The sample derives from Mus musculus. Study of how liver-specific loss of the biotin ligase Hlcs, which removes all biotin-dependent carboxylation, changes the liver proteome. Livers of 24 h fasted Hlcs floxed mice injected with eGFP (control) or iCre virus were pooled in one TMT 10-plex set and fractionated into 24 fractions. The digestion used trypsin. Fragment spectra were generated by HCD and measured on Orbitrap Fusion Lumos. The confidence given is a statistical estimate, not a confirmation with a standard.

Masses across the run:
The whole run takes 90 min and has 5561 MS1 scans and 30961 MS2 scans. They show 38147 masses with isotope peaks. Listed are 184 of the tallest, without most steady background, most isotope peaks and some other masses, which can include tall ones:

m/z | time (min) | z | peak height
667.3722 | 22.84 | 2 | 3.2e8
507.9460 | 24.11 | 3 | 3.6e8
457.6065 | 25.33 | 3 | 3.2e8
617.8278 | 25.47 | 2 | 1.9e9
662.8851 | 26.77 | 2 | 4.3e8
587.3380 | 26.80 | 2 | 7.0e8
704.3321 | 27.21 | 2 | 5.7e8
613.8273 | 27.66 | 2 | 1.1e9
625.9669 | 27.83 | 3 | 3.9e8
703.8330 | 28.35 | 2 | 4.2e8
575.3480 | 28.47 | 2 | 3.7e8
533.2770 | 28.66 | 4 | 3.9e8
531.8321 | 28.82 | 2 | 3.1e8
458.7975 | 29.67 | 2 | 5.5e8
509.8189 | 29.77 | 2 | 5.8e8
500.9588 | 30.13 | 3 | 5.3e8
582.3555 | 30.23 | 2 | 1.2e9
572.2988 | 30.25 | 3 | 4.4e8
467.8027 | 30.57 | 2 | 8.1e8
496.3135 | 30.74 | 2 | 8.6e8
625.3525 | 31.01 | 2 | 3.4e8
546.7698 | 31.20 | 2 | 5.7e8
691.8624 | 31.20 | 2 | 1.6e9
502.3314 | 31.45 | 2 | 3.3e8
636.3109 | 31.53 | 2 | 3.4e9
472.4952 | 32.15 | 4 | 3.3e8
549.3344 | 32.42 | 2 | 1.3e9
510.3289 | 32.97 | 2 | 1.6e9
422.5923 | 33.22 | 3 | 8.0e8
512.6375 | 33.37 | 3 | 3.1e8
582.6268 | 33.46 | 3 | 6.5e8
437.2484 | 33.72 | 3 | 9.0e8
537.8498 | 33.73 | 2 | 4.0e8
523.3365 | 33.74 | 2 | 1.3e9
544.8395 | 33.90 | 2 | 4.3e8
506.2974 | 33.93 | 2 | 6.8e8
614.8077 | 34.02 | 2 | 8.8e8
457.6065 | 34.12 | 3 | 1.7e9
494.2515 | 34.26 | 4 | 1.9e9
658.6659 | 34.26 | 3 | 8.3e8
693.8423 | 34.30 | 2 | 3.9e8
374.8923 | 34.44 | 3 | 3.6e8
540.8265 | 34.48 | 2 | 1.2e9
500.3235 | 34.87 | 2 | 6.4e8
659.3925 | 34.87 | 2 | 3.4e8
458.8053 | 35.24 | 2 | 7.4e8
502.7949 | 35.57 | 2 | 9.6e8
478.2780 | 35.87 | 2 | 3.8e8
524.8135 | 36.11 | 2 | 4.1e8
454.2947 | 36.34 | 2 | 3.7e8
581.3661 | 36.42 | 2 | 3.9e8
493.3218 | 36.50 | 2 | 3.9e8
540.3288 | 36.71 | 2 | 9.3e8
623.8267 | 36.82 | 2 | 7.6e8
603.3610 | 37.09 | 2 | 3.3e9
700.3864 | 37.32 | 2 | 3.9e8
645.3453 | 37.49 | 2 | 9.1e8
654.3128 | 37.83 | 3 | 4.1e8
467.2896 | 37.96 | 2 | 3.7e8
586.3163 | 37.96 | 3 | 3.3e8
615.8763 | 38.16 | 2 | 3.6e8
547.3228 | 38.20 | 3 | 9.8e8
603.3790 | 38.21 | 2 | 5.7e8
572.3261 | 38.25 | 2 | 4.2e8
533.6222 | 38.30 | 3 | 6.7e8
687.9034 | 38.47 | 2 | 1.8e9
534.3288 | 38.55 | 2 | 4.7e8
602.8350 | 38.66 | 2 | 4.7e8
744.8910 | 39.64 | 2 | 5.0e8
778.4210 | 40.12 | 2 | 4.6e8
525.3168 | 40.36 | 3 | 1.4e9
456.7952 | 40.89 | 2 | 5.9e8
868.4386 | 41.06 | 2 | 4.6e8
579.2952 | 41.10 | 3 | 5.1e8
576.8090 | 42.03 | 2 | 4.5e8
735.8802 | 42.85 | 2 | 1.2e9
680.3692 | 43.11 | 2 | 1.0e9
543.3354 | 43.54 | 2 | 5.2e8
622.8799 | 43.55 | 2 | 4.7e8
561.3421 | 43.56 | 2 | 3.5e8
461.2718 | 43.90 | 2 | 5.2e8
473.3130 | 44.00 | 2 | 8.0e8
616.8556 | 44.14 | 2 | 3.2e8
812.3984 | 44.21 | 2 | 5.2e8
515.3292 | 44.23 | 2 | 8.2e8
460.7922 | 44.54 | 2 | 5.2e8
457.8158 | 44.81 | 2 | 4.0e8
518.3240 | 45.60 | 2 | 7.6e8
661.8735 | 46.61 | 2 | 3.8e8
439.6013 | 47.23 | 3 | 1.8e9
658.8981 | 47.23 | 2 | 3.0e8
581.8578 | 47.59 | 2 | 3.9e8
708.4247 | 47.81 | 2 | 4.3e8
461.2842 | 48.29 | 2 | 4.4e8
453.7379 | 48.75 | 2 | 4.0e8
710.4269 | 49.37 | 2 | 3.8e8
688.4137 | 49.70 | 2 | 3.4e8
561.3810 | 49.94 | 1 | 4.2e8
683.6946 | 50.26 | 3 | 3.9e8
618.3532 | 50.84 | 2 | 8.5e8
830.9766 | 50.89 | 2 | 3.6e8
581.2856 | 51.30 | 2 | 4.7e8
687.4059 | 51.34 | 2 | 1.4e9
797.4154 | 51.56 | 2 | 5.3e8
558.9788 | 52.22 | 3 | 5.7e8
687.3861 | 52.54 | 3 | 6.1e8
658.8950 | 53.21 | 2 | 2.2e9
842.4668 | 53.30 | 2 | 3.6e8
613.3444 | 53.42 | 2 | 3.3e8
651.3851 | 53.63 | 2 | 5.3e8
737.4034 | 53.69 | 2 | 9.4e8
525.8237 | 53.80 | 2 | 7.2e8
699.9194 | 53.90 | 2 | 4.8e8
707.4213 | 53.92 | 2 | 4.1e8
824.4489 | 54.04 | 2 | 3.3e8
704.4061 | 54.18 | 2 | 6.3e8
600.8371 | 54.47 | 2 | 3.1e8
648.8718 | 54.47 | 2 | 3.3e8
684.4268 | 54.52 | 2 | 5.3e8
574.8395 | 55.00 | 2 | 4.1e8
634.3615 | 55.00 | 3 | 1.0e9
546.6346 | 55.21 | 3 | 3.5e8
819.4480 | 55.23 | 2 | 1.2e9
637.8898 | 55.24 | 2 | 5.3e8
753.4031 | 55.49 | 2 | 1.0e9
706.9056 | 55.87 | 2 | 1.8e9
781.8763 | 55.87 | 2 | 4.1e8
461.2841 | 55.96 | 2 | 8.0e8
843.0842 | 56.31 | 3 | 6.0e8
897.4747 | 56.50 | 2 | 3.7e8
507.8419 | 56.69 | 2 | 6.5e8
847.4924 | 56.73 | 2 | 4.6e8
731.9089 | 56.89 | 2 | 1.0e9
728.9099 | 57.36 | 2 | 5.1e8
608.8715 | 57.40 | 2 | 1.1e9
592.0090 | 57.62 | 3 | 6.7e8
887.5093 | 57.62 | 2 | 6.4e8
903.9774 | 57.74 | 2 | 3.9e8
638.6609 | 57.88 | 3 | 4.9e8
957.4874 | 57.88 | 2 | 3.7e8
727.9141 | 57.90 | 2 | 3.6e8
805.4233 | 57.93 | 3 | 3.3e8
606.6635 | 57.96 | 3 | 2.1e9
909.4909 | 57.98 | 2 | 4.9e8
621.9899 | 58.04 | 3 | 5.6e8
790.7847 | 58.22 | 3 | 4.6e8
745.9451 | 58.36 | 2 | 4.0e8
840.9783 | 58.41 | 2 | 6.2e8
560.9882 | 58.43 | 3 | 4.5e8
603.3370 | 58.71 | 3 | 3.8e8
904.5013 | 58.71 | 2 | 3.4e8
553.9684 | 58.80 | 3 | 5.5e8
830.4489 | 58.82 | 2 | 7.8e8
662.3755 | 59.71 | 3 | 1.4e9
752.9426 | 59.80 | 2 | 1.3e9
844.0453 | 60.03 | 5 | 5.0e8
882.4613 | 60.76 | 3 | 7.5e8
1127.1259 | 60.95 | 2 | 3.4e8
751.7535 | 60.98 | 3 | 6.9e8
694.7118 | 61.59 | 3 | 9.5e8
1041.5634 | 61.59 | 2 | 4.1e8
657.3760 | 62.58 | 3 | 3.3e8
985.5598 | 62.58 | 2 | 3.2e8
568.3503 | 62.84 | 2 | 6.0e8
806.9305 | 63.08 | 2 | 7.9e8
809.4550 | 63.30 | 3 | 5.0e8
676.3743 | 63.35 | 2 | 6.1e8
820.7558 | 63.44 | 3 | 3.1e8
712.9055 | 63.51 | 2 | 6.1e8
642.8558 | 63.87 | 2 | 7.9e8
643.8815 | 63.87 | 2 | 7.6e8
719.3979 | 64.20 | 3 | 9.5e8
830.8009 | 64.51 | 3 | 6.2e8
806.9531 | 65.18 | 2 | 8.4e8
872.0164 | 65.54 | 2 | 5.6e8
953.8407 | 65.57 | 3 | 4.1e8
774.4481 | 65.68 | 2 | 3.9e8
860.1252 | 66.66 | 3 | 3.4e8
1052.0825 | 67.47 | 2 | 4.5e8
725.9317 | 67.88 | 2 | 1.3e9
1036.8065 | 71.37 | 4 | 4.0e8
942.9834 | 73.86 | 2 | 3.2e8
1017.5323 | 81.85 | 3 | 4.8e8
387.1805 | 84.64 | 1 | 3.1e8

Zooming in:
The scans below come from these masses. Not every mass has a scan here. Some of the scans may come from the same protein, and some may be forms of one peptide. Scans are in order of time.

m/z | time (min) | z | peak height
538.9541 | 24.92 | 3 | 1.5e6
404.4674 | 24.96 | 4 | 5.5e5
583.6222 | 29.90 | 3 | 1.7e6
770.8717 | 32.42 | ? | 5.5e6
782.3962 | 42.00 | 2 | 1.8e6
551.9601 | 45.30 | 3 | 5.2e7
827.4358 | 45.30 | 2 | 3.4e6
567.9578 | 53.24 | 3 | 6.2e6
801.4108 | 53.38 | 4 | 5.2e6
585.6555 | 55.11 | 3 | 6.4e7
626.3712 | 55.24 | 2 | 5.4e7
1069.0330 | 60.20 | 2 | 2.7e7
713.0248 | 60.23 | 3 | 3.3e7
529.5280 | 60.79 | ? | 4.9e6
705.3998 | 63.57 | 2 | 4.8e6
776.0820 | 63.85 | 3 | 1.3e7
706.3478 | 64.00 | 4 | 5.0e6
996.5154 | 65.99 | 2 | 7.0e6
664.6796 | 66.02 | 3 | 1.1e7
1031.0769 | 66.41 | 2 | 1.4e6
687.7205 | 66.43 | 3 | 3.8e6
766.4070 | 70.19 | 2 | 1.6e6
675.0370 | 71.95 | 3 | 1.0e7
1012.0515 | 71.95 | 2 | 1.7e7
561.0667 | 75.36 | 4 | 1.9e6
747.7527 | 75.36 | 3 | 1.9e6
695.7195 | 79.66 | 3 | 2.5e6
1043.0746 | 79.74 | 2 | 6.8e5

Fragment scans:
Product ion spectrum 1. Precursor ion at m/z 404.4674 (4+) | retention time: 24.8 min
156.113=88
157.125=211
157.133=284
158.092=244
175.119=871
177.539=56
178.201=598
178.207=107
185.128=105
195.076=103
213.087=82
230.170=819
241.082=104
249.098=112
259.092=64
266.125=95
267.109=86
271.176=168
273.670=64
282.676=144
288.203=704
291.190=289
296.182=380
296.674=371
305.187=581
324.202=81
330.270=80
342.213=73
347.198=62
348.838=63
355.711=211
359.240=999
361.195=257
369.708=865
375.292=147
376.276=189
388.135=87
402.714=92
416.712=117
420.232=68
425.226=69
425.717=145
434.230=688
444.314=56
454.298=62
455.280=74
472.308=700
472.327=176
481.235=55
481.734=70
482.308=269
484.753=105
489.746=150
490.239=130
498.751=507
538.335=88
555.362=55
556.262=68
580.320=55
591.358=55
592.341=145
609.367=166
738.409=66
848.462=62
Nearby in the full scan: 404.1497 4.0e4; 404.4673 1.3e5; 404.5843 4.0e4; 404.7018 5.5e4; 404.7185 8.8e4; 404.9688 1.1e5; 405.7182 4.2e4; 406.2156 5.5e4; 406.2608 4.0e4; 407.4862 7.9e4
Fragment assignments:
175.119  y1
288.203  y2
359.240  y3
472.327  y4
472.308  b2
609.367  b3
305.187  b3++
738.409  b4
369.708  b4++
434.230  b5++
498.751  b6++
158.092  y1-NH3
271.176  y2-NH3
342.213  y3-NH3
555.362  y5-CH4SO
454.298  b2-H2O
455.280  b2-NH3
591.358  b3-H2O
592.341  b3-NH3
296.182  b3-H2O++
296.674  b3-NH3++
361.195  b4-NH3++
425.226  b5-H2O++
425.717  b5-NH3++
489.746  b6-H2O++
490.239  b6-NH3++
330.270  a1
444.314  a2
157.133  internal-LA-CO
185.128  internal-LA
241.082  internal-EE-H2O
249.098  internal-HE-H2O
259.092  internal-EE
267.109  internal-HE
388.135  internal-EEE
230.170  tag ion
Best match: (tmt)-KNHEEEM(ox)LALR (0.80); or K(tmt)NHEEEM(ox)LALR (0.15)
From: Keratin, type I cytoskeletal 16 (KRT16, P08779, Homo sapiens) (or a close relative), a common contaminant

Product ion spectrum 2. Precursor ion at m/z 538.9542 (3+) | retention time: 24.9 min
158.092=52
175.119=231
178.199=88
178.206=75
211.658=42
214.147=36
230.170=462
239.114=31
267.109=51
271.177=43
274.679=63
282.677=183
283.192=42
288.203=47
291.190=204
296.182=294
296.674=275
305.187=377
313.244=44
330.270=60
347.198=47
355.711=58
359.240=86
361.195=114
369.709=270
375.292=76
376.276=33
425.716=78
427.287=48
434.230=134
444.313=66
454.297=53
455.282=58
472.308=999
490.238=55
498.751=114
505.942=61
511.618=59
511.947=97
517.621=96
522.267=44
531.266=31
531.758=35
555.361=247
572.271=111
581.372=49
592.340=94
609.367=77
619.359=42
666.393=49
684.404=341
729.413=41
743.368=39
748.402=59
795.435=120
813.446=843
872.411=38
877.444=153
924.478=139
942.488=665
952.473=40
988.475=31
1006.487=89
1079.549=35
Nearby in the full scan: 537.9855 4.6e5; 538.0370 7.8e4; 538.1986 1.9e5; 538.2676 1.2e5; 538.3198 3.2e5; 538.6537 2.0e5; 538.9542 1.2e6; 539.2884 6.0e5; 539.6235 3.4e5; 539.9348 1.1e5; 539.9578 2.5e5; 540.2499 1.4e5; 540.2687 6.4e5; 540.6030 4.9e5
Fragment assignments:
175.119  y1
288.203  y2
359.240  y3
619.359  y5
748.402  y6
877.444  y7
1006.487  y8
472.308  b2
609.367  b3
305.187  b3++
369.709  b4++
434.230  b5++
498.751  b6++
572.271  b7++
158.092  y1-NH3
271.177  y2-NH3
555.361  y5-CH4SO
684.404  y6-CH4SO
813.446  y7-CH4SO
942.488  y8-CH4SO
988.475  y8-H2O
1079.549  y9-CH4SO
454.297  b2-H2O
455.282  b2-NH3
592.340  b3-NH3
296.182  b3-H2O++
296.674  b3-NH3++
361.195  b4-NH3++
425.716  b5-NH3++
490.238  b6-NH3++
330.270  a1
444.313  a2
581.372  a3
517.621  precursor-CH4SO+++
239.114  internal-HE-CO
267.109  internal-HE
230.170  tag ion
Best match: (tmt)-KNHEEEM(ox)LALR (0.75); or K(tmt)NHEEEM(ox)LALR (0.25)
From: Keratin, type I cytoskeletal 16 (KRT16, P08779, Homo sapiens) (or a close relative), a common contaminant

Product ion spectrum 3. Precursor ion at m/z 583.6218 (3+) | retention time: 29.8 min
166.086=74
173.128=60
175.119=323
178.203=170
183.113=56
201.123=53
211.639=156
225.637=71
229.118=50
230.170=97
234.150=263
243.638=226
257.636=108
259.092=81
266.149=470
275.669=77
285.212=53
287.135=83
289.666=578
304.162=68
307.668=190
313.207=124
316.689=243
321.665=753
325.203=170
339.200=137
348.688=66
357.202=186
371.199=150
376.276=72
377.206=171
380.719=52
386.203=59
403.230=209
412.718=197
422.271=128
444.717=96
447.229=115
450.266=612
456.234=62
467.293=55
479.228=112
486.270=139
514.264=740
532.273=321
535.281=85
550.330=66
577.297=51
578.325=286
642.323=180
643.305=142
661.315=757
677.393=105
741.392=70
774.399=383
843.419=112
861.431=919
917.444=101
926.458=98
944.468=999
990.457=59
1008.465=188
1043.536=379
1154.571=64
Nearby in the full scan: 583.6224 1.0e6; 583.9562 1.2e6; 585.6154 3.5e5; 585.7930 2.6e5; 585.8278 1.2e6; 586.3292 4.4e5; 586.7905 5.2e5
Fragment assignments:
175.119  y1
304.162  y2
403.230  y3
532.273  y4
661.315  y5
774.399  y6
861.431  y7
1008.465  y8
377.206  b1
514.264  b2
257.636  b2++
642.323  b3
321.665  b3++
741.392  b4
371.199  b4++
444.717  b5++
287.135  y2-NH3
386.203  y3-NH3
643.305  y5-H2O
843.419  y7-H2O
944.468  y8-CH4SO
990.457  y8-H2O
1043.536  y9-CH4SO
450.266  b2-CH4SO
578.325  b3-CH4SO
677.393  b4-CH4SO
479.228  b6-H2O++
486.270  a2
173.128  internal-SI-CO
183.113  internal-SI-H2O
201.123  internal-SI
229.118  internal-EV
259.092  internal-EE
447.229  internal-VM(ox)SI
230.170  tag ion
Best match: (tmt)-M(ox)HQVM(ox)SIEEVER (0.99)
From: Charged multivesicular body protein 6 (Chmp6, P0C0A3)

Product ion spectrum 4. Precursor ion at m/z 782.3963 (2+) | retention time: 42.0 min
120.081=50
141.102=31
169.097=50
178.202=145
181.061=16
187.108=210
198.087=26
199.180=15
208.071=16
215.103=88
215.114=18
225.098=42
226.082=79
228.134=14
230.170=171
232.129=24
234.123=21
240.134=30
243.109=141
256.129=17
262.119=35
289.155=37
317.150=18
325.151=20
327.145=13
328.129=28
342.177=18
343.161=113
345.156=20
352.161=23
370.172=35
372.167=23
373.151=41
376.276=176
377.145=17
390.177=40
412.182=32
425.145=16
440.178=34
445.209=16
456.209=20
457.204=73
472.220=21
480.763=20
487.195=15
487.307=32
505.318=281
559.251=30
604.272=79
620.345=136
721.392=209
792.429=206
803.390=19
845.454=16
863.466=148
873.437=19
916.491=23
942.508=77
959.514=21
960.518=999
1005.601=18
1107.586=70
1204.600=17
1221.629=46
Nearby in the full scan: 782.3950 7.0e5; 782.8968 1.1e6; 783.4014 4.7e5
Fragment assignments:
376.276  y1
505.318  y2
620.345  y3
721.392  y4
792.429  y5
863.466  y6
960.518  y7
480.763  y7++
1107.586  y8
1221.629  y9
215.103  b2
343.161  b3
457.204  b4
604.272  b5
487.307  y2-H2O
845.454  y6-H2O
942.508  y7-H2O
1204.600  y9-NH3
325.151  b3-H2O
440.178  b4-NH3
187.108  a2
141.102  internal-PA-CO
169.097  internal-PA
215.114  internal-QN-CO
228.134  internal-VQ
234.123  internal-NF-CO
240.134  internal-PAA
243.109  internal-QN
262.119  internal-NF
342.177  internal-VQN
390.177  internal-QNF
456.209  internal-PAATD
120.081  immonium F
230.170  tag ion
Best match: DVQNFPAATDEK(tmt) (0.99)
From: Protein diaphanous homolog 1 (Diaph1, O08808)

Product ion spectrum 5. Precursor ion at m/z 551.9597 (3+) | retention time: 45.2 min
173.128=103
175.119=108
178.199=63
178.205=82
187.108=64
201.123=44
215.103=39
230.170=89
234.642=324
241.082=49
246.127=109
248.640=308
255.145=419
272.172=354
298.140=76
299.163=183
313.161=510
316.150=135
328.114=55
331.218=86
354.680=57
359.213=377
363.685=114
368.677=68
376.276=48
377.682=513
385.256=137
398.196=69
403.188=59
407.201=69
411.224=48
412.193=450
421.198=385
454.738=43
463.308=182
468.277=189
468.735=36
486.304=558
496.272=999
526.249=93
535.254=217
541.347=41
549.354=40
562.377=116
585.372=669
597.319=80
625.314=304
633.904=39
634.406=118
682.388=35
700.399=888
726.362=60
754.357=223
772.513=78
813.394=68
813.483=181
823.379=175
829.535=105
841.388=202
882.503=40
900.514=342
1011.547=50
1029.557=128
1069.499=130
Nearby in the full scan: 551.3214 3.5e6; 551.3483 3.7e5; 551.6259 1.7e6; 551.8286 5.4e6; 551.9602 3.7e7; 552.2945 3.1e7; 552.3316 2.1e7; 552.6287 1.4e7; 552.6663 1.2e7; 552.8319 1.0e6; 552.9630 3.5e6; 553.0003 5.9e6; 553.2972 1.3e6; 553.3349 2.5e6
Fragment assignments:
175.119  y1
272.172  y2
385.256  y3
486.304  y4
585.372  y5
700.399  y6
813.483  y7
900.514  y8
1029.557  y9
359.213  b1
496.272  b2
248.640  b2++
625.314  b3
313.161  b3++
754.357  b4
377.682  b4++
841.388  b5
421.198  b5++
1069.499  b7
535.254  b7++
255.145  y2-NH3
682.388  y6-H2O
882.503  y8-H2O
1011.547  y9-H2O
368.677  b4-H2O++
823.379  b5-H2O
412.193  b5-H2O++
468.735  b6-H2O++
526.249  b7-H2O++
331.218  a1
468.277  a2
597.319  a3
726.362  a4
813.394  a5
173.128  internal-SL-CO
187.108  internal-DV-CO
201.123  internal-SL
215.103  internal-DV
298.140  internal-SLD-H2O
316.150  internal-SLD
230.170  tag ion
Best match: (tmt)-EHEESLDVTIPR (0.99)
From: Cytochrome P450 2C50 (Cyp2c50, Q91X77) (or a close relative)

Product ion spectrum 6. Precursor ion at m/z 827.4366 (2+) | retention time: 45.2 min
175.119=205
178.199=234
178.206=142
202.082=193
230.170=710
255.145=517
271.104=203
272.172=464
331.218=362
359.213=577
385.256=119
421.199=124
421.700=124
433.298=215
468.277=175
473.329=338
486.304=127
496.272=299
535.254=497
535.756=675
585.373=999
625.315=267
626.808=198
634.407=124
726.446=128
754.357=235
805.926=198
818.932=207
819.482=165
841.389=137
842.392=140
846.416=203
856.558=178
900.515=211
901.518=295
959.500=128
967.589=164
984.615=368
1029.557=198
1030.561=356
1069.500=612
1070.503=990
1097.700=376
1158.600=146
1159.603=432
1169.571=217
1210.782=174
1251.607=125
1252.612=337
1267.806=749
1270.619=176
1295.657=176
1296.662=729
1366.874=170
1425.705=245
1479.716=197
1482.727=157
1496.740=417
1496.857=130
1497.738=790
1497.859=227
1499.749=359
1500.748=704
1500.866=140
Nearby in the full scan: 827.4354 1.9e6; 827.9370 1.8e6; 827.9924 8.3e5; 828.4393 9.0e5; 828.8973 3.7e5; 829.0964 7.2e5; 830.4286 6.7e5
The same neutral mass as scan 5, at another charge and at about the same time. The peaks in common include that scan's b7++, y1, y2, y3, y4, y5, y8 and y9.
Fragment assignments:
175.119  y1
272.172  y2
385.256  y3
486.304  y4
585.373  y5
900.515  y8
1029.557  y9
1158.600  y10
1295.657  y11
359.213  b1
496.272  b2
625.315  b3
754.357  b4
841.389  b5
1069.500  b7
535.254  b7++
255.145  y2-NH3
1251.607  b9-H2O
331.218  a1
468.277  a2
230.170  tag ion
842.392  b5 isotope
Best match: (tmt)-EHEESLDVTIPR (0.99)
From: Cytochrome P450 2C50 (Cyp2c50, Q91X77) (or a close relative)

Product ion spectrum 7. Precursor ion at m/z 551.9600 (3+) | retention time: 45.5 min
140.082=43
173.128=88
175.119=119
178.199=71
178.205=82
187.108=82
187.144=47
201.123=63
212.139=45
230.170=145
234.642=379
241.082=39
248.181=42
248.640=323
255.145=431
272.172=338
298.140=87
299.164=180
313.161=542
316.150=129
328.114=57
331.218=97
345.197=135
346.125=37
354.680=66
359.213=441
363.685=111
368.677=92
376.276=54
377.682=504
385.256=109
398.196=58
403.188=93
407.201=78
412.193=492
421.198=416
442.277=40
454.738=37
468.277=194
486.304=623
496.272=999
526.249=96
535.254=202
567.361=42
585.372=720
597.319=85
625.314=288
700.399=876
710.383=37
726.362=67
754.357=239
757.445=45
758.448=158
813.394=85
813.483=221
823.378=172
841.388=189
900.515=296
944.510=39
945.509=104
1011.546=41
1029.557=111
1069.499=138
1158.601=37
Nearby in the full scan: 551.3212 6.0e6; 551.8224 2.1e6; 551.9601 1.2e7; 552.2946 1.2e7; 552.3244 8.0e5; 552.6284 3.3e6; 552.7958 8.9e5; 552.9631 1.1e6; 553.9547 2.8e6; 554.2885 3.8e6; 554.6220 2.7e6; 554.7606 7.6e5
The same neutral mass as scan 6, in a different charge state and at about the same time. Shared peaks include that scan's y1, y2, y3, y4, y5, y8, y9 and y10.
Fragment assignments:
175.119  y1
272.172  y2
385.256  y3
486.304  y4
585.372  y5
700.399  y6
813.483  y7
900.515  y8
1029.557  y9
1158.601  y10
359.213  b1
496.272  b2
248.640  b2++
625.314  b3
313.161  b3++
754.357  b4
377.682  b4++
841.388  b5
421.198  b5++
1069.499  b7
535.254  b7++
255.145  y2-NH3
567.361  y5-H2O
1011.546  y9-H2O
368.677  b4-H2O++
823.378  b5-H2O
412.193  b5-H2O++
526.249  b7-H2O++
331.218  a1
468.277  a2
597.319  a3
726.362  a4
813.394  a5
173.128  internal-SL-CO
201.123  internal-SL
298.140  internal-SLD-H2O
316.150  internal-SLD
328.114  internal-EES-H2O
346.125  internal-EES
230.170  tag ion
Best match: (tmt)-EHEESLDVTIPR (0.99)
From: Cytochrome P450 2C50 (Cyp2c50, Q91X77) (or a close relative)

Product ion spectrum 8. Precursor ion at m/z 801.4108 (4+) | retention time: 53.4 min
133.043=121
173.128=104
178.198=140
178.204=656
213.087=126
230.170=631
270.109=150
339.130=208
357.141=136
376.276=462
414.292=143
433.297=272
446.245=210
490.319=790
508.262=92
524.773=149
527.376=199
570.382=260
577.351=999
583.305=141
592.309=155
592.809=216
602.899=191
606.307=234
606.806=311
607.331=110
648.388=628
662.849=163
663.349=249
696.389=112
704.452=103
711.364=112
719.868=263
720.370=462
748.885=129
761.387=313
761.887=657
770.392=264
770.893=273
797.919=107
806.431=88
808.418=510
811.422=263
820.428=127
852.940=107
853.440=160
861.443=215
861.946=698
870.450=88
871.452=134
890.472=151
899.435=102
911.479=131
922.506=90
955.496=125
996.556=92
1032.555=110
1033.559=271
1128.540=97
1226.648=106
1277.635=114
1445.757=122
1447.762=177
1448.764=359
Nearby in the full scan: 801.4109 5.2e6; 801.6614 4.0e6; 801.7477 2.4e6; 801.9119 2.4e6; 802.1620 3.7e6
Fragment assignments:
376.276  y1
433.297  y2
490.319  y3
577.351  y4
648.388  y5
808.418  y6
1277.635  y11
446.245  b2
583.305  b3
696.389  b4
890.472  b6
524.773  b8++
606.307  b9++
662.849  b10++
719.868  b11++
770.392  b12++
870.450  b14++
761.387  b20+++
861.443  b14-H2O++
911.479  b15-NH3++
213.087  internal-PD
270.109  internal-PDG
357.141  internal-SPDG
133.043  immonium C(cam)
230.170  tag ion
606.806  b9++ isotope
663.349  b10++ isotope
770.893  b12++ isotope
Best match: (tmt)-TN(deam)HIGHTGYLNTVTVSPDGSLC(cam)ASGGK(tmt) (0.98)
From: Small ribosomal subunit protein RACK1 (Rack1, P68040)

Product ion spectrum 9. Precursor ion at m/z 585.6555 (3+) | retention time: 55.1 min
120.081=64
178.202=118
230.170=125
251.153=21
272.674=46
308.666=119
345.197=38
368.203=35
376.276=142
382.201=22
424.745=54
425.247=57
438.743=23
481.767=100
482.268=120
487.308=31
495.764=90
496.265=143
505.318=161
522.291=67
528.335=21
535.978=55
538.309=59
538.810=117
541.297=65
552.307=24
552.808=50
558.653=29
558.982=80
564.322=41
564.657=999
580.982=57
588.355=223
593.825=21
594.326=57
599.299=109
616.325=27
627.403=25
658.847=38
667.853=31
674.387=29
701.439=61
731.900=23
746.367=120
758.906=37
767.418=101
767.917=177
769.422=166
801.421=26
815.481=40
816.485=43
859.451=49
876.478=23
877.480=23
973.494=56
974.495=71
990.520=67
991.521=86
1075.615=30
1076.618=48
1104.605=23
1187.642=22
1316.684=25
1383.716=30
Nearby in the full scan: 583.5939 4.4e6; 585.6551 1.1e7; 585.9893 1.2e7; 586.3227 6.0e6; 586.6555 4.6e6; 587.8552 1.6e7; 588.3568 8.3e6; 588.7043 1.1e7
Fragment assignments:
376.276  y1
505.318  y2
345.197  b1
251.153  b2++
616.325  b3
308.666  b3++
382.201  b4++
876.478  b5
438.743  b5++
990.520  b6
495.764  b6++
552.307  b7++
487.308  y2-H2O
588.355  y3-CH4SO
701.439  y4-CH4SO
815.481  y5-CH4SO
599.299  b3-NH3
746.367  b4-NH3
859.451  b5-NH3
973.494  b6-NH3
564.322  precursor-CH4SO+++
120.081  immonium F
230.170  tag ion
877.480  b5 isotope
Best match: (tmt)-DRDFLNLM(ox)EK(tmt) (0.99)
From: Cytochrome P450 2C50 (Cyp2c50, Q91X77) (or a close relative)

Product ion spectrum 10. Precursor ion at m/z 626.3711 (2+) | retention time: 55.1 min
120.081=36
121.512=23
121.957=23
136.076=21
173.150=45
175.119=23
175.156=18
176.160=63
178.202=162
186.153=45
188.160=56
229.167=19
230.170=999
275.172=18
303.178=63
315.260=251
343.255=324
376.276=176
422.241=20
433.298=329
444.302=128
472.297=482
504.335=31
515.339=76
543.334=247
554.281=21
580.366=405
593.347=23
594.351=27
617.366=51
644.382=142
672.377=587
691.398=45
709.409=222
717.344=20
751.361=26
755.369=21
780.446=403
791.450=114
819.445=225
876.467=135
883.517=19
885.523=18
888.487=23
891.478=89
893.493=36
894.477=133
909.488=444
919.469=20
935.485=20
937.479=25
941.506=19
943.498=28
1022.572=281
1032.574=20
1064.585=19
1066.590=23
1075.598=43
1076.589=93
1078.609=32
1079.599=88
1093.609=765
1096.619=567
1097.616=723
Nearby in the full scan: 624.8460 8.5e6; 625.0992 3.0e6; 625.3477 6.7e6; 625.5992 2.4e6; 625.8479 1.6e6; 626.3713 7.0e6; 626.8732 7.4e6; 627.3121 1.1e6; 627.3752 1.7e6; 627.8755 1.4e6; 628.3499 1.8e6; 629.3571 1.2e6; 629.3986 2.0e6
Fragment assignments:
376.276  y1
433.298  y2
580.366  y3
709.409  y4
780.446  y5
909.488  y6
343.255  b1
472.297  b2
543.334  b3
672.377  b4
819.445  b5
876.467  b6
691.398  y4-H2O
891.478  y6-H2O
315.260  a1
444.302  a2
515.339  a3
644.382  a4
791.450  a5
617.366  precursor-H2O++
120.081  immonium F
230.170  tag ion
Best match: (tmt)-LEAEFGK(tmt) (0.99)
From: Selenocysteine lyase (Scly, Q9JLI6)

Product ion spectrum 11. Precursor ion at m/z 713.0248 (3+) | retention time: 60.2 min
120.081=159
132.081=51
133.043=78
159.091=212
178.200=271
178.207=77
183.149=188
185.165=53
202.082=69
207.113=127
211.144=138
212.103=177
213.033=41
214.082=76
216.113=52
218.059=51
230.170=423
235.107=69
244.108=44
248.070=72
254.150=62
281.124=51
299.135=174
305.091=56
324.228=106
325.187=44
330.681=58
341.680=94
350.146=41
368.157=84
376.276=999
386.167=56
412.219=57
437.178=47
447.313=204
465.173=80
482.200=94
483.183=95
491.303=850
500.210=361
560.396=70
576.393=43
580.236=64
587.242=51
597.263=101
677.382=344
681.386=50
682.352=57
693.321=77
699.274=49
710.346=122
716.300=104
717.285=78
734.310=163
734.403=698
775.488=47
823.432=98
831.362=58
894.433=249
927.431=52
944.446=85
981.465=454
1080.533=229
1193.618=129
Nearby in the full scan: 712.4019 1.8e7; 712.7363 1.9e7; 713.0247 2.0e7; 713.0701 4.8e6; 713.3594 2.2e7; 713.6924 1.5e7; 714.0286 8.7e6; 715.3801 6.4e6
Fragment assignments:
376.276  y1
491.303  y2
677.382  y3
734.403  y4
894.433  y5
981.465  y6
1080.533  y7
1193.618  y8
235.107  b2
734.310  b7
831.362  b8
944.446  b9
330.681  y3-NH3++
716.300  b7-H2O
717.285  b7-NH3
207.113  a2
183.149  internal-PI-CO
202.082  internal-NS
211.144  internal-PI
212.103  internal-PN
216.113  internal-GW-CO
218.059  internal-C(cam)G
244.108  internal-GW
248.070  internal-SC(cam)
281.124  internal-SPN-H2O
299.135  internal-SPN
305.091  internal-SC(cam)G
324.228  internal-PII
325.187  internal-NPI
386.167  internal-SPNS
412.219  internal-SNPI
500.210  internal-PNSSN
597.263  internal-PNSSNP
120.081  immonium F
133.043  immonium C(cam)
159.091  immonium W
230.170  tag ion
Best match: FSPNSSNPIIVSC(cam)GWDK(tmt) (0.99)
From: Small ribosomal subunit protein RACK1 (Rack1, P68040)

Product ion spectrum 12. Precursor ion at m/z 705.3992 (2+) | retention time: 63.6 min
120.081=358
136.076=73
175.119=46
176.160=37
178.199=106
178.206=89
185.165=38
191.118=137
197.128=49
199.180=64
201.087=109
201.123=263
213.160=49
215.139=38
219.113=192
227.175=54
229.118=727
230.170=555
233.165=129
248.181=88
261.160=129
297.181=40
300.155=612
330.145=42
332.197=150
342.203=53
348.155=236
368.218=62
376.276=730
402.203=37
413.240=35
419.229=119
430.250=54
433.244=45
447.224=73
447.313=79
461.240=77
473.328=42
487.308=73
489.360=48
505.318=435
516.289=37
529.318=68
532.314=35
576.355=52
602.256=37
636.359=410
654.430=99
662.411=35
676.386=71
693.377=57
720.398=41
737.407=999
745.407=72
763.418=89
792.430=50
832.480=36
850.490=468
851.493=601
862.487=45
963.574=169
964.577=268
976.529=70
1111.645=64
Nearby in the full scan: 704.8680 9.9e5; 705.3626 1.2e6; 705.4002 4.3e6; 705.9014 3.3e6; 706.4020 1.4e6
Fragment assignments:
376.276  y1
505.318  y2
636.359  y3
737.407  y4
850.490  y5
963.574  y6
229.118  b2
300.155  b3
447.224  b4
487.308  y2-H2O
832.480  y5-H2O
201.123  a2
419.229  a4
191.118  internal-AF-CO
197.128  internal-IT-H2O
199.180  internal-LI-CO
201.087  internal-EA
215.139  internal-IT
219.113  internal-AF
227.175  internal-LI
233.165  internal-FL-CO
261.160  internal-FL
330.145  internal-EAF-H2O
332.197  internal-AFL
348.155  internal-EAF
461.240  internal-EAFL
120.081  immonium F
230.170  tag ion
Best match: VEAFLITMEK(tmt) (0.99)
From: Insulin-degrading enzyme (Ide, Q9JHR7)

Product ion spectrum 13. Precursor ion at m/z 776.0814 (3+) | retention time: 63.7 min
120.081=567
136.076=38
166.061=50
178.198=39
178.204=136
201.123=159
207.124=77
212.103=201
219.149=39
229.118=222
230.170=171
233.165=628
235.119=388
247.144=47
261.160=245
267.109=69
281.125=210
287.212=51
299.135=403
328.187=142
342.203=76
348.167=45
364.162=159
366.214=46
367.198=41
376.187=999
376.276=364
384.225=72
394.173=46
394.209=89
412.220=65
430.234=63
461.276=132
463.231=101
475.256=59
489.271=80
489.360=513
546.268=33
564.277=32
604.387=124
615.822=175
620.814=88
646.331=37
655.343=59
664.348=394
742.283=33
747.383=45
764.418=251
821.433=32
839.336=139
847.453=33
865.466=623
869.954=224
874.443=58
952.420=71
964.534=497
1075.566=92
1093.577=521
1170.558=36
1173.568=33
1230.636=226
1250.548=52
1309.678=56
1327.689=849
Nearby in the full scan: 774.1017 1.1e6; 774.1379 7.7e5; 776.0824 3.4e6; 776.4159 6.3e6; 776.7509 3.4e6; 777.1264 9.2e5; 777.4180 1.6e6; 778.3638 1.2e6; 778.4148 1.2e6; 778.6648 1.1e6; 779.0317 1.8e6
Fragment assignments:
376.276  y1
489.360  y2
604.387  y3
764.418  y4
865.466  y5
964.534  y6
1093.577  y7
1230.636  y8
615.822  y8++
1327.689  y9
664.348  y9++
821.433  y12++
869.954  y13++
261.160  b2
376.187  b3
489.271  b4
847.453  y5-H2O
1075.566  y7-H2O
1309.678  y9-H2O
655.343  y9-H2O++
233.165  a2
461.276  a4
201.123  internal-SL
207.124  internal-PH-CO
212.103  internal-PN
229.118  internal-ID
235.119  internal-PH
267.109  internal-HE
281.125  internal-PNS-H2O
299.135  internal-PNS
328.187  internal-DLV
342.203  internal-IDL
364.162  internal-PHE
412.220  internal-PNSL
463.231  internal-PHEV
564.277  internal-PHEVT
646.331  internal-PNSLPH
120.081  immonium F
230.170  tag ion
Best match: FIDLVPNSLPHEVTC(cam)DIK(tmt) (0.99)
From: Cytochrome P450 2C50 (Cyp2c50, Q91X77)

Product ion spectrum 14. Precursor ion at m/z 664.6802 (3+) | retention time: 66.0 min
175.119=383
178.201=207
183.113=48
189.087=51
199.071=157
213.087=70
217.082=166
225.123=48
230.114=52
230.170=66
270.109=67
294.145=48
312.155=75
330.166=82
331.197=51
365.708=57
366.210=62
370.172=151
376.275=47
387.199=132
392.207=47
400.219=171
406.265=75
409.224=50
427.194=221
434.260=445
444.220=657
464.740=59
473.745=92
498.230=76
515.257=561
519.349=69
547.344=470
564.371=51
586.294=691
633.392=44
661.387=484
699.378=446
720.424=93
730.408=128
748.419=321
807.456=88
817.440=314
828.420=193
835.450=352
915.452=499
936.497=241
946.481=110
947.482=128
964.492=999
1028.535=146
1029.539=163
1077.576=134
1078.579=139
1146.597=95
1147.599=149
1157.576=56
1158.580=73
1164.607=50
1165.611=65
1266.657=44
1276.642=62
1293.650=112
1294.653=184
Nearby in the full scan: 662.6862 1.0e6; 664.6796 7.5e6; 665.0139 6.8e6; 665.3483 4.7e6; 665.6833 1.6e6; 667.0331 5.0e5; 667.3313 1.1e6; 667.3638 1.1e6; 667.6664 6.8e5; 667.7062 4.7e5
Fragment assignments:
175.119  y1
387.199  y3
444.220  y4
515.257  y5
586.294  y6
699.378  y7
828.420  y8
915.452  y9
1028.535  y10
1157.576  y11
434.260  b2
547.344  b3
661.387  b4
748.419  b5
835.450  b6
964.492  b7
1077.576  b8
1164.607  b9
1293.650  b10
370.172  y3-NH3
427.194  y4-NH3
498.230  y5-NH3
730.408  b5-H2O
817.440  b6-H2O
946.481  b7-H2O
1146.597  b9-H2O
406.265  a2
519.349  a3
633.392  a4
720.424  a5
807.456  a6
936.497  a7
189.087  internal-SE-CO
199.071  internal-SE-H2O
213.087  internal-PD
217.082  internal-SE
270.109  internal-GPD
312.155  internal-SEL-H2O
330.166  internal-SEL
230.170  tag ion
947.482  b7-H2O isotope
1029.539  y10 isotope
1078.579  b8 isotope
1158.580  y11 isotope
1165.611  b9 isotope
Best match: (tmt)-GFLNSSELSELAAGPDR (0.99)
From: Elongation factor Ts, mitochondrial (Tsfm, Q9CZR8)

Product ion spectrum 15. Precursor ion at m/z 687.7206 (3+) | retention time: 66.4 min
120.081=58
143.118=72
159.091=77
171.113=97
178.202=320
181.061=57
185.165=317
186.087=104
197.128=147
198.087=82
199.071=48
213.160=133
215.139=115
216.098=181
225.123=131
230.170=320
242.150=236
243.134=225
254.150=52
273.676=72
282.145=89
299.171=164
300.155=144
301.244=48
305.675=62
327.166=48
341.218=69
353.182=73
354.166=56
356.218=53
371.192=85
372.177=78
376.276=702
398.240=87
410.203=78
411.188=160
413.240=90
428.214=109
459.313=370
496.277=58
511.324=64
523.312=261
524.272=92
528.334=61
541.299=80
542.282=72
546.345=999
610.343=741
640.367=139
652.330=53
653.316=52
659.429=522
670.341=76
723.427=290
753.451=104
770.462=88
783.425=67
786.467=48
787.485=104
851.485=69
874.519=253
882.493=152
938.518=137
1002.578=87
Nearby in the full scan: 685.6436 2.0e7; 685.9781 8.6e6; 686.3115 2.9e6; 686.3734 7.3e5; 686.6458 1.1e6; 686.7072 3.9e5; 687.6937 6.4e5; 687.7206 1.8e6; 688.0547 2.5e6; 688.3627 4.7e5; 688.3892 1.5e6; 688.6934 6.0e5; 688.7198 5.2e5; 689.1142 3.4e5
Fragment assignments:
376.276  y1
523.312  y2
610.343  y3
305.675  y3++
723.427  y4
851.485  y5
938.518  y6
213.160  b2
341.218  b3
398.240  b4
511.324  b5
640.367  b6
753.451  b7
882.493  b8
459.313  y2-CH4SO
546.345  y3-CH4SO
273.676  y3-CH4SO++
659.429  y4-CH4SO
787.485  y5-CH4SO
874.519  y6-CH4SO
1002.578  y7-CH4SO
185.165  a2
282.145  internal-GLE-H2O
299.171  internal-LQG
300.155  internal-GLE
353.182  internal-ELQ-H2O
354.166  internal-EIE-H2O
356.218  internal-LEI
371.192  internal-ELQ
372.177  internal-EIE
413.240  internal-GLEI
428.214  internal-QGLE
230.170  tag ion
Best match: VLQGLEIELQSQLSM(ox)K(tmt) (0.99)
From: Keratin, type I cytoskeletal 16 (KRT16, P08779, Homo sapiens) (or a close relative), a common contaminant

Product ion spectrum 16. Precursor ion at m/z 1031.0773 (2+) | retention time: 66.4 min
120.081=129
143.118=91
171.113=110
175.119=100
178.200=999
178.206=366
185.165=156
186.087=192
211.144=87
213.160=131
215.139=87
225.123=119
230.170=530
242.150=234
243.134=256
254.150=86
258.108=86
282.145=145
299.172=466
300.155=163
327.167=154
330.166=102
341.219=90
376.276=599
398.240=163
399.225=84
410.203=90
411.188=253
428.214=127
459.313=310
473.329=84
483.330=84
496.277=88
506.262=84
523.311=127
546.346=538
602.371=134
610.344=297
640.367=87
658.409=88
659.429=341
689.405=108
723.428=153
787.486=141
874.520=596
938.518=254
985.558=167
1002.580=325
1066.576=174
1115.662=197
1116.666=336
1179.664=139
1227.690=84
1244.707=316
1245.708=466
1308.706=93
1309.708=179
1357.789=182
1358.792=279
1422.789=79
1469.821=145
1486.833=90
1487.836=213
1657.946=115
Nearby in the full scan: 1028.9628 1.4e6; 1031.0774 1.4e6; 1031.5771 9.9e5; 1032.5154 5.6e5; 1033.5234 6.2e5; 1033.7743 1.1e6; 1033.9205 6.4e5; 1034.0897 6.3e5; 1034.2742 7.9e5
Same neutral mass as scan 15, in a different charge state and at about the same time. The peaks in common include scan 15's b3, b4, b6, y1, y2, y3, y4 and y6.
Fragment assignments:
376.276  y1
523.311  y2
610.344  y3
723.428  y4
938.518  y6
1066.576  y7
1179.664  y8
1308.706  y9
213.160  b2
341.219  b3
398.240  b4
640.367  b6
459.313  y2-CH4SO
546.346  y3-CH4SO
659.429  y4-CH4SO
787.486  y5-CH4SO
874.520  y6-CH4SO
1002.580  y7-CH4SO
1115.662  y8-CH4SO
1244.707  y9-CH4SO
1357.789  y10-CH4SO
1486.833  y11-CH4SO
185.165  a2
230.170  tag ion
1245.708  y9-CH4SO isotope
1358.792  y10-CH4SO isotope
Best match: VLQGLEIELQSQLSM(ox)K(tmt) (0.99)
From: Keratin, type I cytoskeletal 16 (KRT16, P08779, Homo sapiens) (or a close relative), a common contaminant

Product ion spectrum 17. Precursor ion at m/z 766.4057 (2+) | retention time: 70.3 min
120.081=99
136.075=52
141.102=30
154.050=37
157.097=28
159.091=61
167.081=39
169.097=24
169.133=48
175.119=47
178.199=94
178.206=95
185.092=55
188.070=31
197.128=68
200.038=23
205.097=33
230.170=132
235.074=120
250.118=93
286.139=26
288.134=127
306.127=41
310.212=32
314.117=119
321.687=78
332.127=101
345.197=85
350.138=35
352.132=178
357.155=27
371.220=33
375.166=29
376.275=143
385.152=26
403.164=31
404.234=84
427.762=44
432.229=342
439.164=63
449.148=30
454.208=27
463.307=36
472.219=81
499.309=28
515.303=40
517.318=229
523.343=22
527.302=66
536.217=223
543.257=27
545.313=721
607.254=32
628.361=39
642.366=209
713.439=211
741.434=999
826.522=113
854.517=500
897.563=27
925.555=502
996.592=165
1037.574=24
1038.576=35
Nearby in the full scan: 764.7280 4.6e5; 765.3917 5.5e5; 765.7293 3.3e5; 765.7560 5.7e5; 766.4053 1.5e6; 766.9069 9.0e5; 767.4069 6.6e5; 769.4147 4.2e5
Fragment assignments:
205.097  y1
352.132  y2
439.164  y3
536.217  y4
607.254  y5
345.197  b1
432.229  b2
545.313  b3
642.366  b4
741.434  b5
854.517  b6
925.555  b7
996.592  b8
288.134  y2-CH4SO
375.166  y3-CH4SO
472.219  y4-CH4SO
543.257  y5-CH4SO
527.302  b3-H2O
404.234  a2
517.318  a3
713.439  a5
826.522  a6
897.563  a7
141.102  internal-AP-CO
157.097  internal-PS-CO
167.081  internal-PS-H2O
169.097  internal-AP
169.133  internal-PV-CO
185.092  internal-PS
197.128  internal-PV
235.074  internal-SM(ox)
310.212  internal-LPV
314.117  internal-PSM(ox)-H2O
332.127  internal-PSM(ox)
403.164  internal-APSM(ox)
159.091  immonium W
230.170  tag ion
Best match: (tmt)-DSLPVIAAPSM(ox)W (0.99)
From: Golgi resident protein GCP60 (Acbd3, Q8BMP6)

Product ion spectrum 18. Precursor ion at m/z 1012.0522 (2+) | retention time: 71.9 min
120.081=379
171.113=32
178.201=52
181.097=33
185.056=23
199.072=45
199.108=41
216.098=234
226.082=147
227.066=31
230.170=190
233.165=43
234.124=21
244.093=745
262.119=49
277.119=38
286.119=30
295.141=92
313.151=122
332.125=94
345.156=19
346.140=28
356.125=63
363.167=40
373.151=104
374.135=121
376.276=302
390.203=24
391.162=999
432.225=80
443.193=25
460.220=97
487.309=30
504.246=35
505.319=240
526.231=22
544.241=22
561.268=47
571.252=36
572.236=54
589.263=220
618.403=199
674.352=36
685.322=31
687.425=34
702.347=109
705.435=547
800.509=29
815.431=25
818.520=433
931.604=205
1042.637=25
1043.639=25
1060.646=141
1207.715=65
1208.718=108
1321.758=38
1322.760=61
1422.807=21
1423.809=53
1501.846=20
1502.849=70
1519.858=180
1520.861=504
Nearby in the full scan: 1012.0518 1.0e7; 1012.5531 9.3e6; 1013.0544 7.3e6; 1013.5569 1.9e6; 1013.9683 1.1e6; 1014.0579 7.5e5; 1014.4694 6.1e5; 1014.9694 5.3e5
Fragment assignments:
376.276  y1
505.319  y2
618.403  y3
705.435  y4
818.520  y5
931.604  y6
1060.646  y7
1207.715  y8
1321.758  y9
1422.807  y10
1519.858  y11
244.093  b2
391.162  b3
504.246  b4
702.347  b6
487.309  y2-H2O
687.425  y4-H2O
800.509  y5-H2O
1042.637  y7-H2O
1501.846  y11-H2O
226.082  b2-H2O
227.066  b2-NH3
373.151  b3-H2O
374.135  b3-NH3
685.322  b6-NH3
216.098  a2
363.167  a3
674.352  a6
171.113  internal-PT-CO
181.097  internal-PT-H2O
199.108  internal-PT
234.124  internal-NF-CO
262.119  internal-NF
277.119  internal-EF
295.141  internal-PTN-H2O
313.151  internal-PTN
390.203  internal-EFI
460.220  internal-PTNF
589.263  internal-PTNFE
120.081  immonium F
230.170  tag ion
1043.639  y7-H2O isotope
1322.760  y9 isotope
Best match: NEFIPTNFEILSLEK(tmt) (0.99)
From: Insulin-degrading enzyme (Ide, Q9JHR7)

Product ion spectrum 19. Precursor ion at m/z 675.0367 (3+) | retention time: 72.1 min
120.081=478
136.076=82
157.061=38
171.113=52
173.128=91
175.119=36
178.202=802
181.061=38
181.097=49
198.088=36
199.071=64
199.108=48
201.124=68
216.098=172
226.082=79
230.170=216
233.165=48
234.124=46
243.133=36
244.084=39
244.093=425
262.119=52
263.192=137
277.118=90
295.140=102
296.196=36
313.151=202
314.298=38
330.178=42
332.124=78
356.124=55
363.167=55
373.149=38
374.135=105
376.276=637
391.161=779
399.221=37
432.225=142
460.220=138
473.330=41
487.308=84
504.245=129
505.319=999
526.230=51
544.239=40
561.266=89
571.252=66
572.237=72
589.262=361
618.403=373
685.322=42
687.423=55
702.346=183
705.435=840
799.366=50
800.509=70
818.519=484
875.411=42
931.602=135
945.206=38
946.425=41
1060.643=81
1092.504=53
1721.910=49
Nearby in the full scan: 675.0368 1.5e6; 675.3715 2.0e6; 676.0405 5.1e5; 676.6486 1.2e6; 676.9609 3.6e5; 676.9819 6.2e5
Same neutral mass as scan 18, at another charge and at about the same time. The peaks in common include that scan's b6, y1, y2, y3, y4, y5, y6 and y7.
Fragment assignments:
376.276  y1
505.319  y2
618.403  y3
705.435  y4
818.519  y5
931.602  y6
1060.643  y7
244.093  b2
391.161  b3
504.245  b4
702.346  b6
1092.504  b9
487.308  y2-H2O
687.423  y4-H2O
800.509  y5-H2O
226.082  b2-H2O
373.149  b3-H2O
374.135  b3-NH3
685.322  b6-NH3
799.366  b7-NH3
946.425  b8-NH3
216.098  a2
363.167  a3
171.113  internal-PT-CO
173.128  internal-LS-CO
181.097  internal-PT-H2O
199.108  internal-PT
201.124  internal-LS
234.124  internal-NF-CO
243.133  internal-EI
262.119  internal-NF
277.118  internal-EF
295.140  internal-PTN-H2O
313.151  internal-PTN
460.220  internal-PTNF
589.262  internal-PTNFE
120.081  immonium F
230.170  tag ion
Best match: NEFIPTNFEILSLEK(tmt) (0.99)
From: Insulin-degrading enzyme (Ide, Q9JHR7)

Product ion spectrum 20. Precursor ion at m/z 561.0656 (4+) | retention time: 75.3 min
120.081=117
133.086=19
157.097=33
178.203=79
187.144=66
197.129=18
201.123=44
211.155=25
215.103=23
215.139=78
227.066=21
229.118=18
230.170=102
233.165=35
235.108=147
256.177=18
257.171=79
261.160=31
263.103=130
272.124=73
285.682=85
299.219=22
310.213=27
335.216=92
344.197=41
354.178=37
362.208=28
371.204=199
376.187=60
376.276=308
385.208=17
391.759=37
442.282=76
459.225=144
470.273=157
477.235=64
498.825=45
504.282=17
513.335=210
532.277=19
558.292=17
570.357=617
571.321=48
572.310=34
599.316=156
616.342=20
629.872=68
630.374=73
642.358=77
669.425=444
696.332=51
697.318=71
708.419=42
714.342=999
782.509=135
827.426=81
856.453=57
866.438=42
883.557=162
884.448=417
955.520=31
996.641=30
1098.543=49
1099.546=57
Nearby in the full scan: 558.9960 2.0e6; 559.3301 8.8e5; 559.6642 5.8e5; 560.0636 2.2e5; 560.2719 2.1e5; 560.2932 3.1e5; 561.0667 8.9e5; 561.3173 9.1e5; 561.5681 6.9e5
Fragment assignments:
376.276  y1
513.335  y2
257.171  y2++
570.357  y3
285.682  y3++
669.425  y4
335.216  y4++
782.509  y5
391.759  y5++
883.557  y6
442.282  y6++
996.641  y7
498.825  y7++
629.872  y9++
256.177  b2
371.204  b3
470.273  b4
599.316  b5
714.342  b6
827.426  b7
884.448  b8
1098.543  b10
120.081  b2-NH3++
354.178  b3-NH3
696.332  b6-H2O
697.318  b6-NH3
866.438  b8-H2O
856.453  b16-NH3++
571.321  a5
157.097  internal-GV
187.144  internal-LT-CO
197.129  internal-LT-H2O
201.123  internal-VE-CO
215.103  internal-VD
215.139  internal-LT
229.118  internal-VE
233.165  internal-FL-CO
235.108  internal-DF-CO
261.160  internal-FL
263.103  internal-DF
272.124  internal-GVD
344.197  internal-FLT-H2O
362.208  internal-FLT
376.187  internal-DFL
385.208  internal-DLGV
477.235  internal-DFLT
230.170  tag ion
630.374  y9++ isotope
1099.546  b10 isotope
Best match: RVDVEDLGVDFLTIVGHK(tmt) (0.99)
From: Selenocysteine lyase (Scly, Q9JLI6)

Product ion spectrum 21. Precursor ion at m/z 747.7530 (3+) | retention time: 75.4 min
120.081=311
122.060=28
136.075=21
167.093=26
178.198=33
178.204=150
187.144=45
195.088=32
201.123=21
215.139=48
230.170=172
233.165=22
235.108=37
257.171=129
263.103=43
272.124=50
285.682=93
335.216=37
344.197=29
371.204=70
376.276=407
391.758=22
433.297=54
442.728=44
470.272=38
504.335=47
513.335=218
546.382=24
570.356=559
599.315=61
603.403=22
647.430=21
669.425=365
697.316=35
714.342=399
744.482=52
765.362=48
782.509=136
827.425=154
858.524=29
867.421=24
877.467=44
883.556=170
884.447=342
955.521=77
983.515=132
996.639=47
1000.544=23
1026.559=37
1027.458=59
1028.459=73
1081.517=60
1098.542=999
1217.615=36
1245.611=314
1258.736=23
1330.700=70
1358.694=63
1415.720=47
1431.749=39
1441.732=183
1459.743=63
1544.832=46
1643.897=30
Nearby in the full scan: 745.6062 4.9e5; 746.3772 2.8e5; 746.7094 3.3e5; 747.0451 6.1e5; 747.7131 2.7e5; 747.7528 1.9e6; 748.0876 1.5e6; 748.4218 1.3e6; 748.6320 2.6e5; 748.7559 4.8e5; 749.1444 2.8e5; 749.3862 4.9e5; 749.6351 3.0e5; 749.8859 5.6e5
Same neutral mass as scan 20, at another charge and at about the same time. Recurring here: that scan's y3, y3++, y4, y4++, y5, y5++, y6 and y7.
Fragment assignments:
376.276  y1
513.335  y2
257.171  y2++
570.356  y3
285.682  y3++
669.425  y4
335.216  y4++
782.509  y5
391.758  y5++
883.556  y6
996.639  y7
1258.736  y9
371.204  b3
470.272  b4
599.315  b5
714.342  b6
827.425  b7
884.447  b8
442.728  b8++
983.515  b9
1098.542  b10
1245.611  b11
1358.694  b12
1459.743  b13
120.081  b2-NH3++
697.316  b6-NH3
867.421  b8-NH3
1081.517  b10-NH3
1441.732  b13-H2O
955.521  a9
1217.615  a11
1330.700  a12
1431.749  a13
167.093  internal-GH-CO
187.144  internal-LT-CO
195.088  internal-GH
215.139  internal-LT
235.108  internal-DF-CO
263.103  internal-DF
272.124  internal-GVD
230.170  tag ion
Best match: RVDVEDLGVDFLTIVGHK(tmt) (0.99)
From: Selenocysteine lyase (Scly, Q9JLI6)

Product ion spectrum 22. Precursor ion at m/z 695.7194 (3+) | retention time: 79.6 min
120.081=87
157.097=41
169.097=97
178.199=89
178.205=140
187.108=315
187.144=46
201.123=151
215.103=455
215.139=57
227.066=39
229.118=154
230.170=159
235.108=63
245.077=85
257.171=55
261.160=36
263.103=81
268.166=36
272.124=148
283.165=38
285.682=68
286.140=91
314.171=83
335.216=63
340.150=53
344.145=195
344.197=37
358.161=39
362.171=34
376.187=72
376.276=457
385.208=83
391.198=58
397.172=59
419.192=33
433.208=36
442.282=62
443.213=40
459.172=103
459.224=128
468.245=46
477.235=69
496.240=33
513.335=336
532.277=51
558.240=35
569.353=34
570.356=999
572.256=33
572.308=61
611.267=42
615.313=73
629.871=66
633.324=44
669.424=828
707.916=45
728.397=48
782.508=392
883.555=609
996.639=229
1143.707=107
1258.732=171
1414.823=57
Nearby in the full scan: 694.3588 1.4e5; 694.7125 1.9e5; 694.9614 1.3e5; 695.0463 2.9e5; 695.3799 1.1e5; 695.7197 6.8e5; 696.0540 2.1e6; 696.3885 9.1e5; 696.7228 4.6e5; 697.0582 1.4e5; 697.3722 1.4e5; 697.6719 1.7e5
Relative to scan 20, this peptide measures about 156.10 Da lighter. The peaks in common include scan 20's y3++, y4, y4++, y5, y6, y6++, y7 and y9++. Shifted by that mass: scan 20's b3 to 215.103 (b2 here), b4 to 314.171 (b3 here), b5 to 443.213 (b4 here), b6 to 558.240 (b5 here).
Fragment assignments:
376.276  y1
513.335  y2
257.171  y2++
570.356  y3
285.682  y3++
669.424  y4
335.216  y4++
782.508  y5
883.555  y6
442.282  y6++
996.639  y7
1143.707  y8
1258.732  y9
629.871  y9++
1414.823  y11
707.916  y11++
215.103  b2
314.171  b3
443.213  b4
558.240  b5
187.108  a2
157.097  internal-GV
187.144  internal-LT-CO
201.123  internal-VE-CO
215.139  internal-LT
227.066  internal-ED-H2O
229.118  internal-VE
235.108  internal-DF-CO
245.077  internal-ED
261.160  internal-FL
263.103  internal-DF
272.124  internal-GVD
286.140  internal-DLG
340.150  internal-EDL-H2O
344.145  internal-DVE
358.161  internal-EDL
362.171  internal-VDF
376.187  internal-DFL
385.208  internal-DLGV
419.192  internal-GVDF
459.172  internal-DVED
477.235  internal-DFLT
120.081  immonium F
230.170  tag ion
Best match: VDVEDLGVDFLTIVGHK(tmt) (0.99)
From: Selenocysteine lyase (Scly, Q9JLI6)

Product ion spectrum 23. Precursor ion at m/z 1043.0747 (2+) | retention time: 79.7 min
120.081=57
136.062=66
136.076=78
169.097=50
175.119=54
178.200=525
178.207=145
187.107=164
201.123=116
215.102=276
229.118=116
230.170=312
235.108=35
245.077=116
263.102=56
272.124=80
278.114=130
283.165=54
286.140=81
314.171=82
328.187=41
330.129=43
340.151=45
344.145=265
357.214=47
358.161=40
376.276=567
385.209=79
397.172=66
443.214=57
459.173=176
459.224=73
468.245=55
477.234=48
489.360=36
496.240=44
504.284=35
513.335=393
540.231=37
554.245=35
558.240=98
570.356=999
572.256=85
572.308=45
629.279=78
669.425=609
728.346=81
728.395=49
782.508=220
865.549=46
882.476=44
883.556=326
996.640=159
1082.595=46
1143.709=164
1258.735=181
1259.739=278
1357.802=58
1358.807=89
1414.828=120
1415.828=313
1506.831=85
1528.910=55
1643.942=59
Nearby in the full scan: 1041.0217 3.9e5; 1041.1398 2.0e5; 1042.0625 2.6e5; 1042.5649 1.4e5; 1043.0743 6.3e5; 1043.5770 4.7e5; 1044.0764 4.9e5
The same neutral mass as scan 22, in a different charge state and at about the same time. Recurring here: scan 22's y3, y4, y5, y6, y7, y8, y9 and y11.
Fragment assignments:
376.276  y1
513.335  y2
570.356  y3
669.425  y4
782.508  y5
883.556  y6
996.640  y7
1143.709  y8
1258.735  y9
1357.802  y10
1414.828  y11
215.102  b2
314.171  b3
443.214  b4
558.240  b5
728.346  b7
865.549  y6-H2O
540.231  b5-H2O
187.107  a2
201.123  internal-VE-CO
229.118  internal-VE
235.108  internal-DF-CO
245.077  internal-ED
263.102  internal-DF
272.124  internal-GVD
286.140  internal-DLG
340.151  internal-EDL-H2O
344.145  internal-DVE
358.161  internal-EDL
385.209  internal-DLGV
459.173  internal-DVED
477.234  internal-DFLT
120.081  immonium F
230.170  tag ion
1259.739  y9 isotope
1358.807  y10 isotope
Best match: VDVEDLGVDFLTIVGHK(tmt) (0.99)
From: Selenocysteine lyase (Scly, Q9JLI6)

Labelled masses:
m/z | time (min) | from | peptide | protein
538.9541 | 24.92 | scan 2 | (tmt)-KNHEEEM(ox)LALR (site uncertain) | KRT16 of Homo sapiens (or a close relative), a contaminant
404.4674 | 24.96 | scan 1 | (tmt)-KNHEEEM(ox)LALR (site uncertain) | KRT16 of Homo sapiens (or a close relative), a contaminant
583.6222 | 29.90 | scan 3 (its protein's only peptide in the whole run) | (tmt)-M(ox)HQVM(ox)SIEEVER | Chmp6 (rests on one peptide)
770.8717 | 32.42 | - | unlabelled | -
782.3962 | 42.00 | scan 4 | DVQNFPAATDEK(tmt) | Diaph1
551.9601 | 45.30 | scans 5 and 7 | (tmt)-EHEESLDVTIPR | Cyp2c50 (or a close relative)
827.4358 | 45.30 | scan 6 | (tmt)-EHEESLDVTIPR | Cyp2c50 (or a close relative)
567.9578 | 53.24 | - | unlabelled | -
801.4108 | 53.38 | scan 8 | (tmt)-TN(deam)HIGHTGYLNTVTVSPDGSLC(cam)ASGGK(tmt) | Rack1
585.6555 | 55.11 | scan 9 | (tmt)-DRDFLNLM(ox)EK(tmt) | Cyp2c50 (or a close relative)
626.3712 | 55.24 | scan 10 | (tmt)-LEAEFGK(tmt) | Scly
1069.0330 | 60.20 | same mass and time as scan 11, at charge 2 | FSPNSSNPIIVSC(cam)GWDK(tmt) | Rack1
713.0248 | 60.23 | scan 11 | FSPNSSNPIIVSC(cam)GWDK(tmt) | Rack1
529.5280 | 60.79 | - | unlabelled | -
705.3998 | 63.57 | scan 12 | VEAFLITMEK(tmt) | Ide
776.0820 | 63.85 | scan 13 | FIDLVPNSLPHEVTC(cam)DIK(tmt) | Cyp2c50
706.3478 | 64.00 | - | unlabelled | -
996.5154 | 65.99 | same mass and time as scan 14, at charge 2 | (tmt)-GFLNSSELSELAAGPDR | Tsfm
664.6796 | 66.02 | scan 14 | (tmt)-GFLNSSELSELAAGPDR | Tsfm
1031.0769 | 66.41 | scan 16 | VLQGLEIELQSQLSM(ox)K(tmt) | KRT16 of Homo sapiens (or a close relative), a contaminant
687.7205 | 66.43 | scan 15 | VLQGLEIELQSQLSM(ox)K(tmt) | KRT16 of Homo sapiens (or a close relative), a contaminant
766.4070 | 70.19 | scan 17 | (tmt)-DSLPVIAAPSM(ox)W | Acbd3
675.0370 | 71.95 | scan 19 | NEFIPTNFEILSLEK(tmt) | Ide
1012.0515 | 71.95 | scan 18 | NEFIPTNFEILSLEK(tmt) | Ide
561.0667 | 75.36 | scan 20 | RVDVEDLGVDFLTIVGHK(tmt) | Scly
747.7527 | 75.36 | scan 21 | RVDVEDLGVDFLTIVGHK(tmt) | Scly
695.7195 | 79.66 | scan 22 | VDVEDLGVDFLTIVGHK(tmt) | Scly
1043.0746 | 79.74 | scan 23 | VDVEDLGVDFLTIVGHK(tmt) | Scly

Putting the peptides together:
- Scans 1, 2, 15 and 16: 2 peptides of Keratin, type I cytoskeletal 16 (KRT16, P08779, Homo sapiens), a common contaminant. These scans cover residues 253-263 and 339-354 of its 473 residues.
- Scans 5, 6, 7, 9 and 13: 3 peptides of Cytochrome P450 2C50 (Cyp2c50, Q91X77). These scans cover residues 191-200, 250-261 and 358-375 of its 490 residues. 2 of the peptides could also come from a close relative.
- Scans 8 and 11: 2 peptides of Small ribosomal subunit protein RACK1 (Rack1, P68040). These scans cover residues 156-172 and 186-212 of its 317 residues.
- Scans 10, 20, 21, 22 and 23: 3 peptides of Selenocysteine lyase (Scly, Q9JLI6). These scans cover residues 230-247 and 322-328 of its 432 residues.
- Scans 12, 18 and 19: 2 peptides of Insulin-degrading enzyme (Ide, Q9JHR7). These scans cover residues 528-542 and 863-872 of its 1019 residues.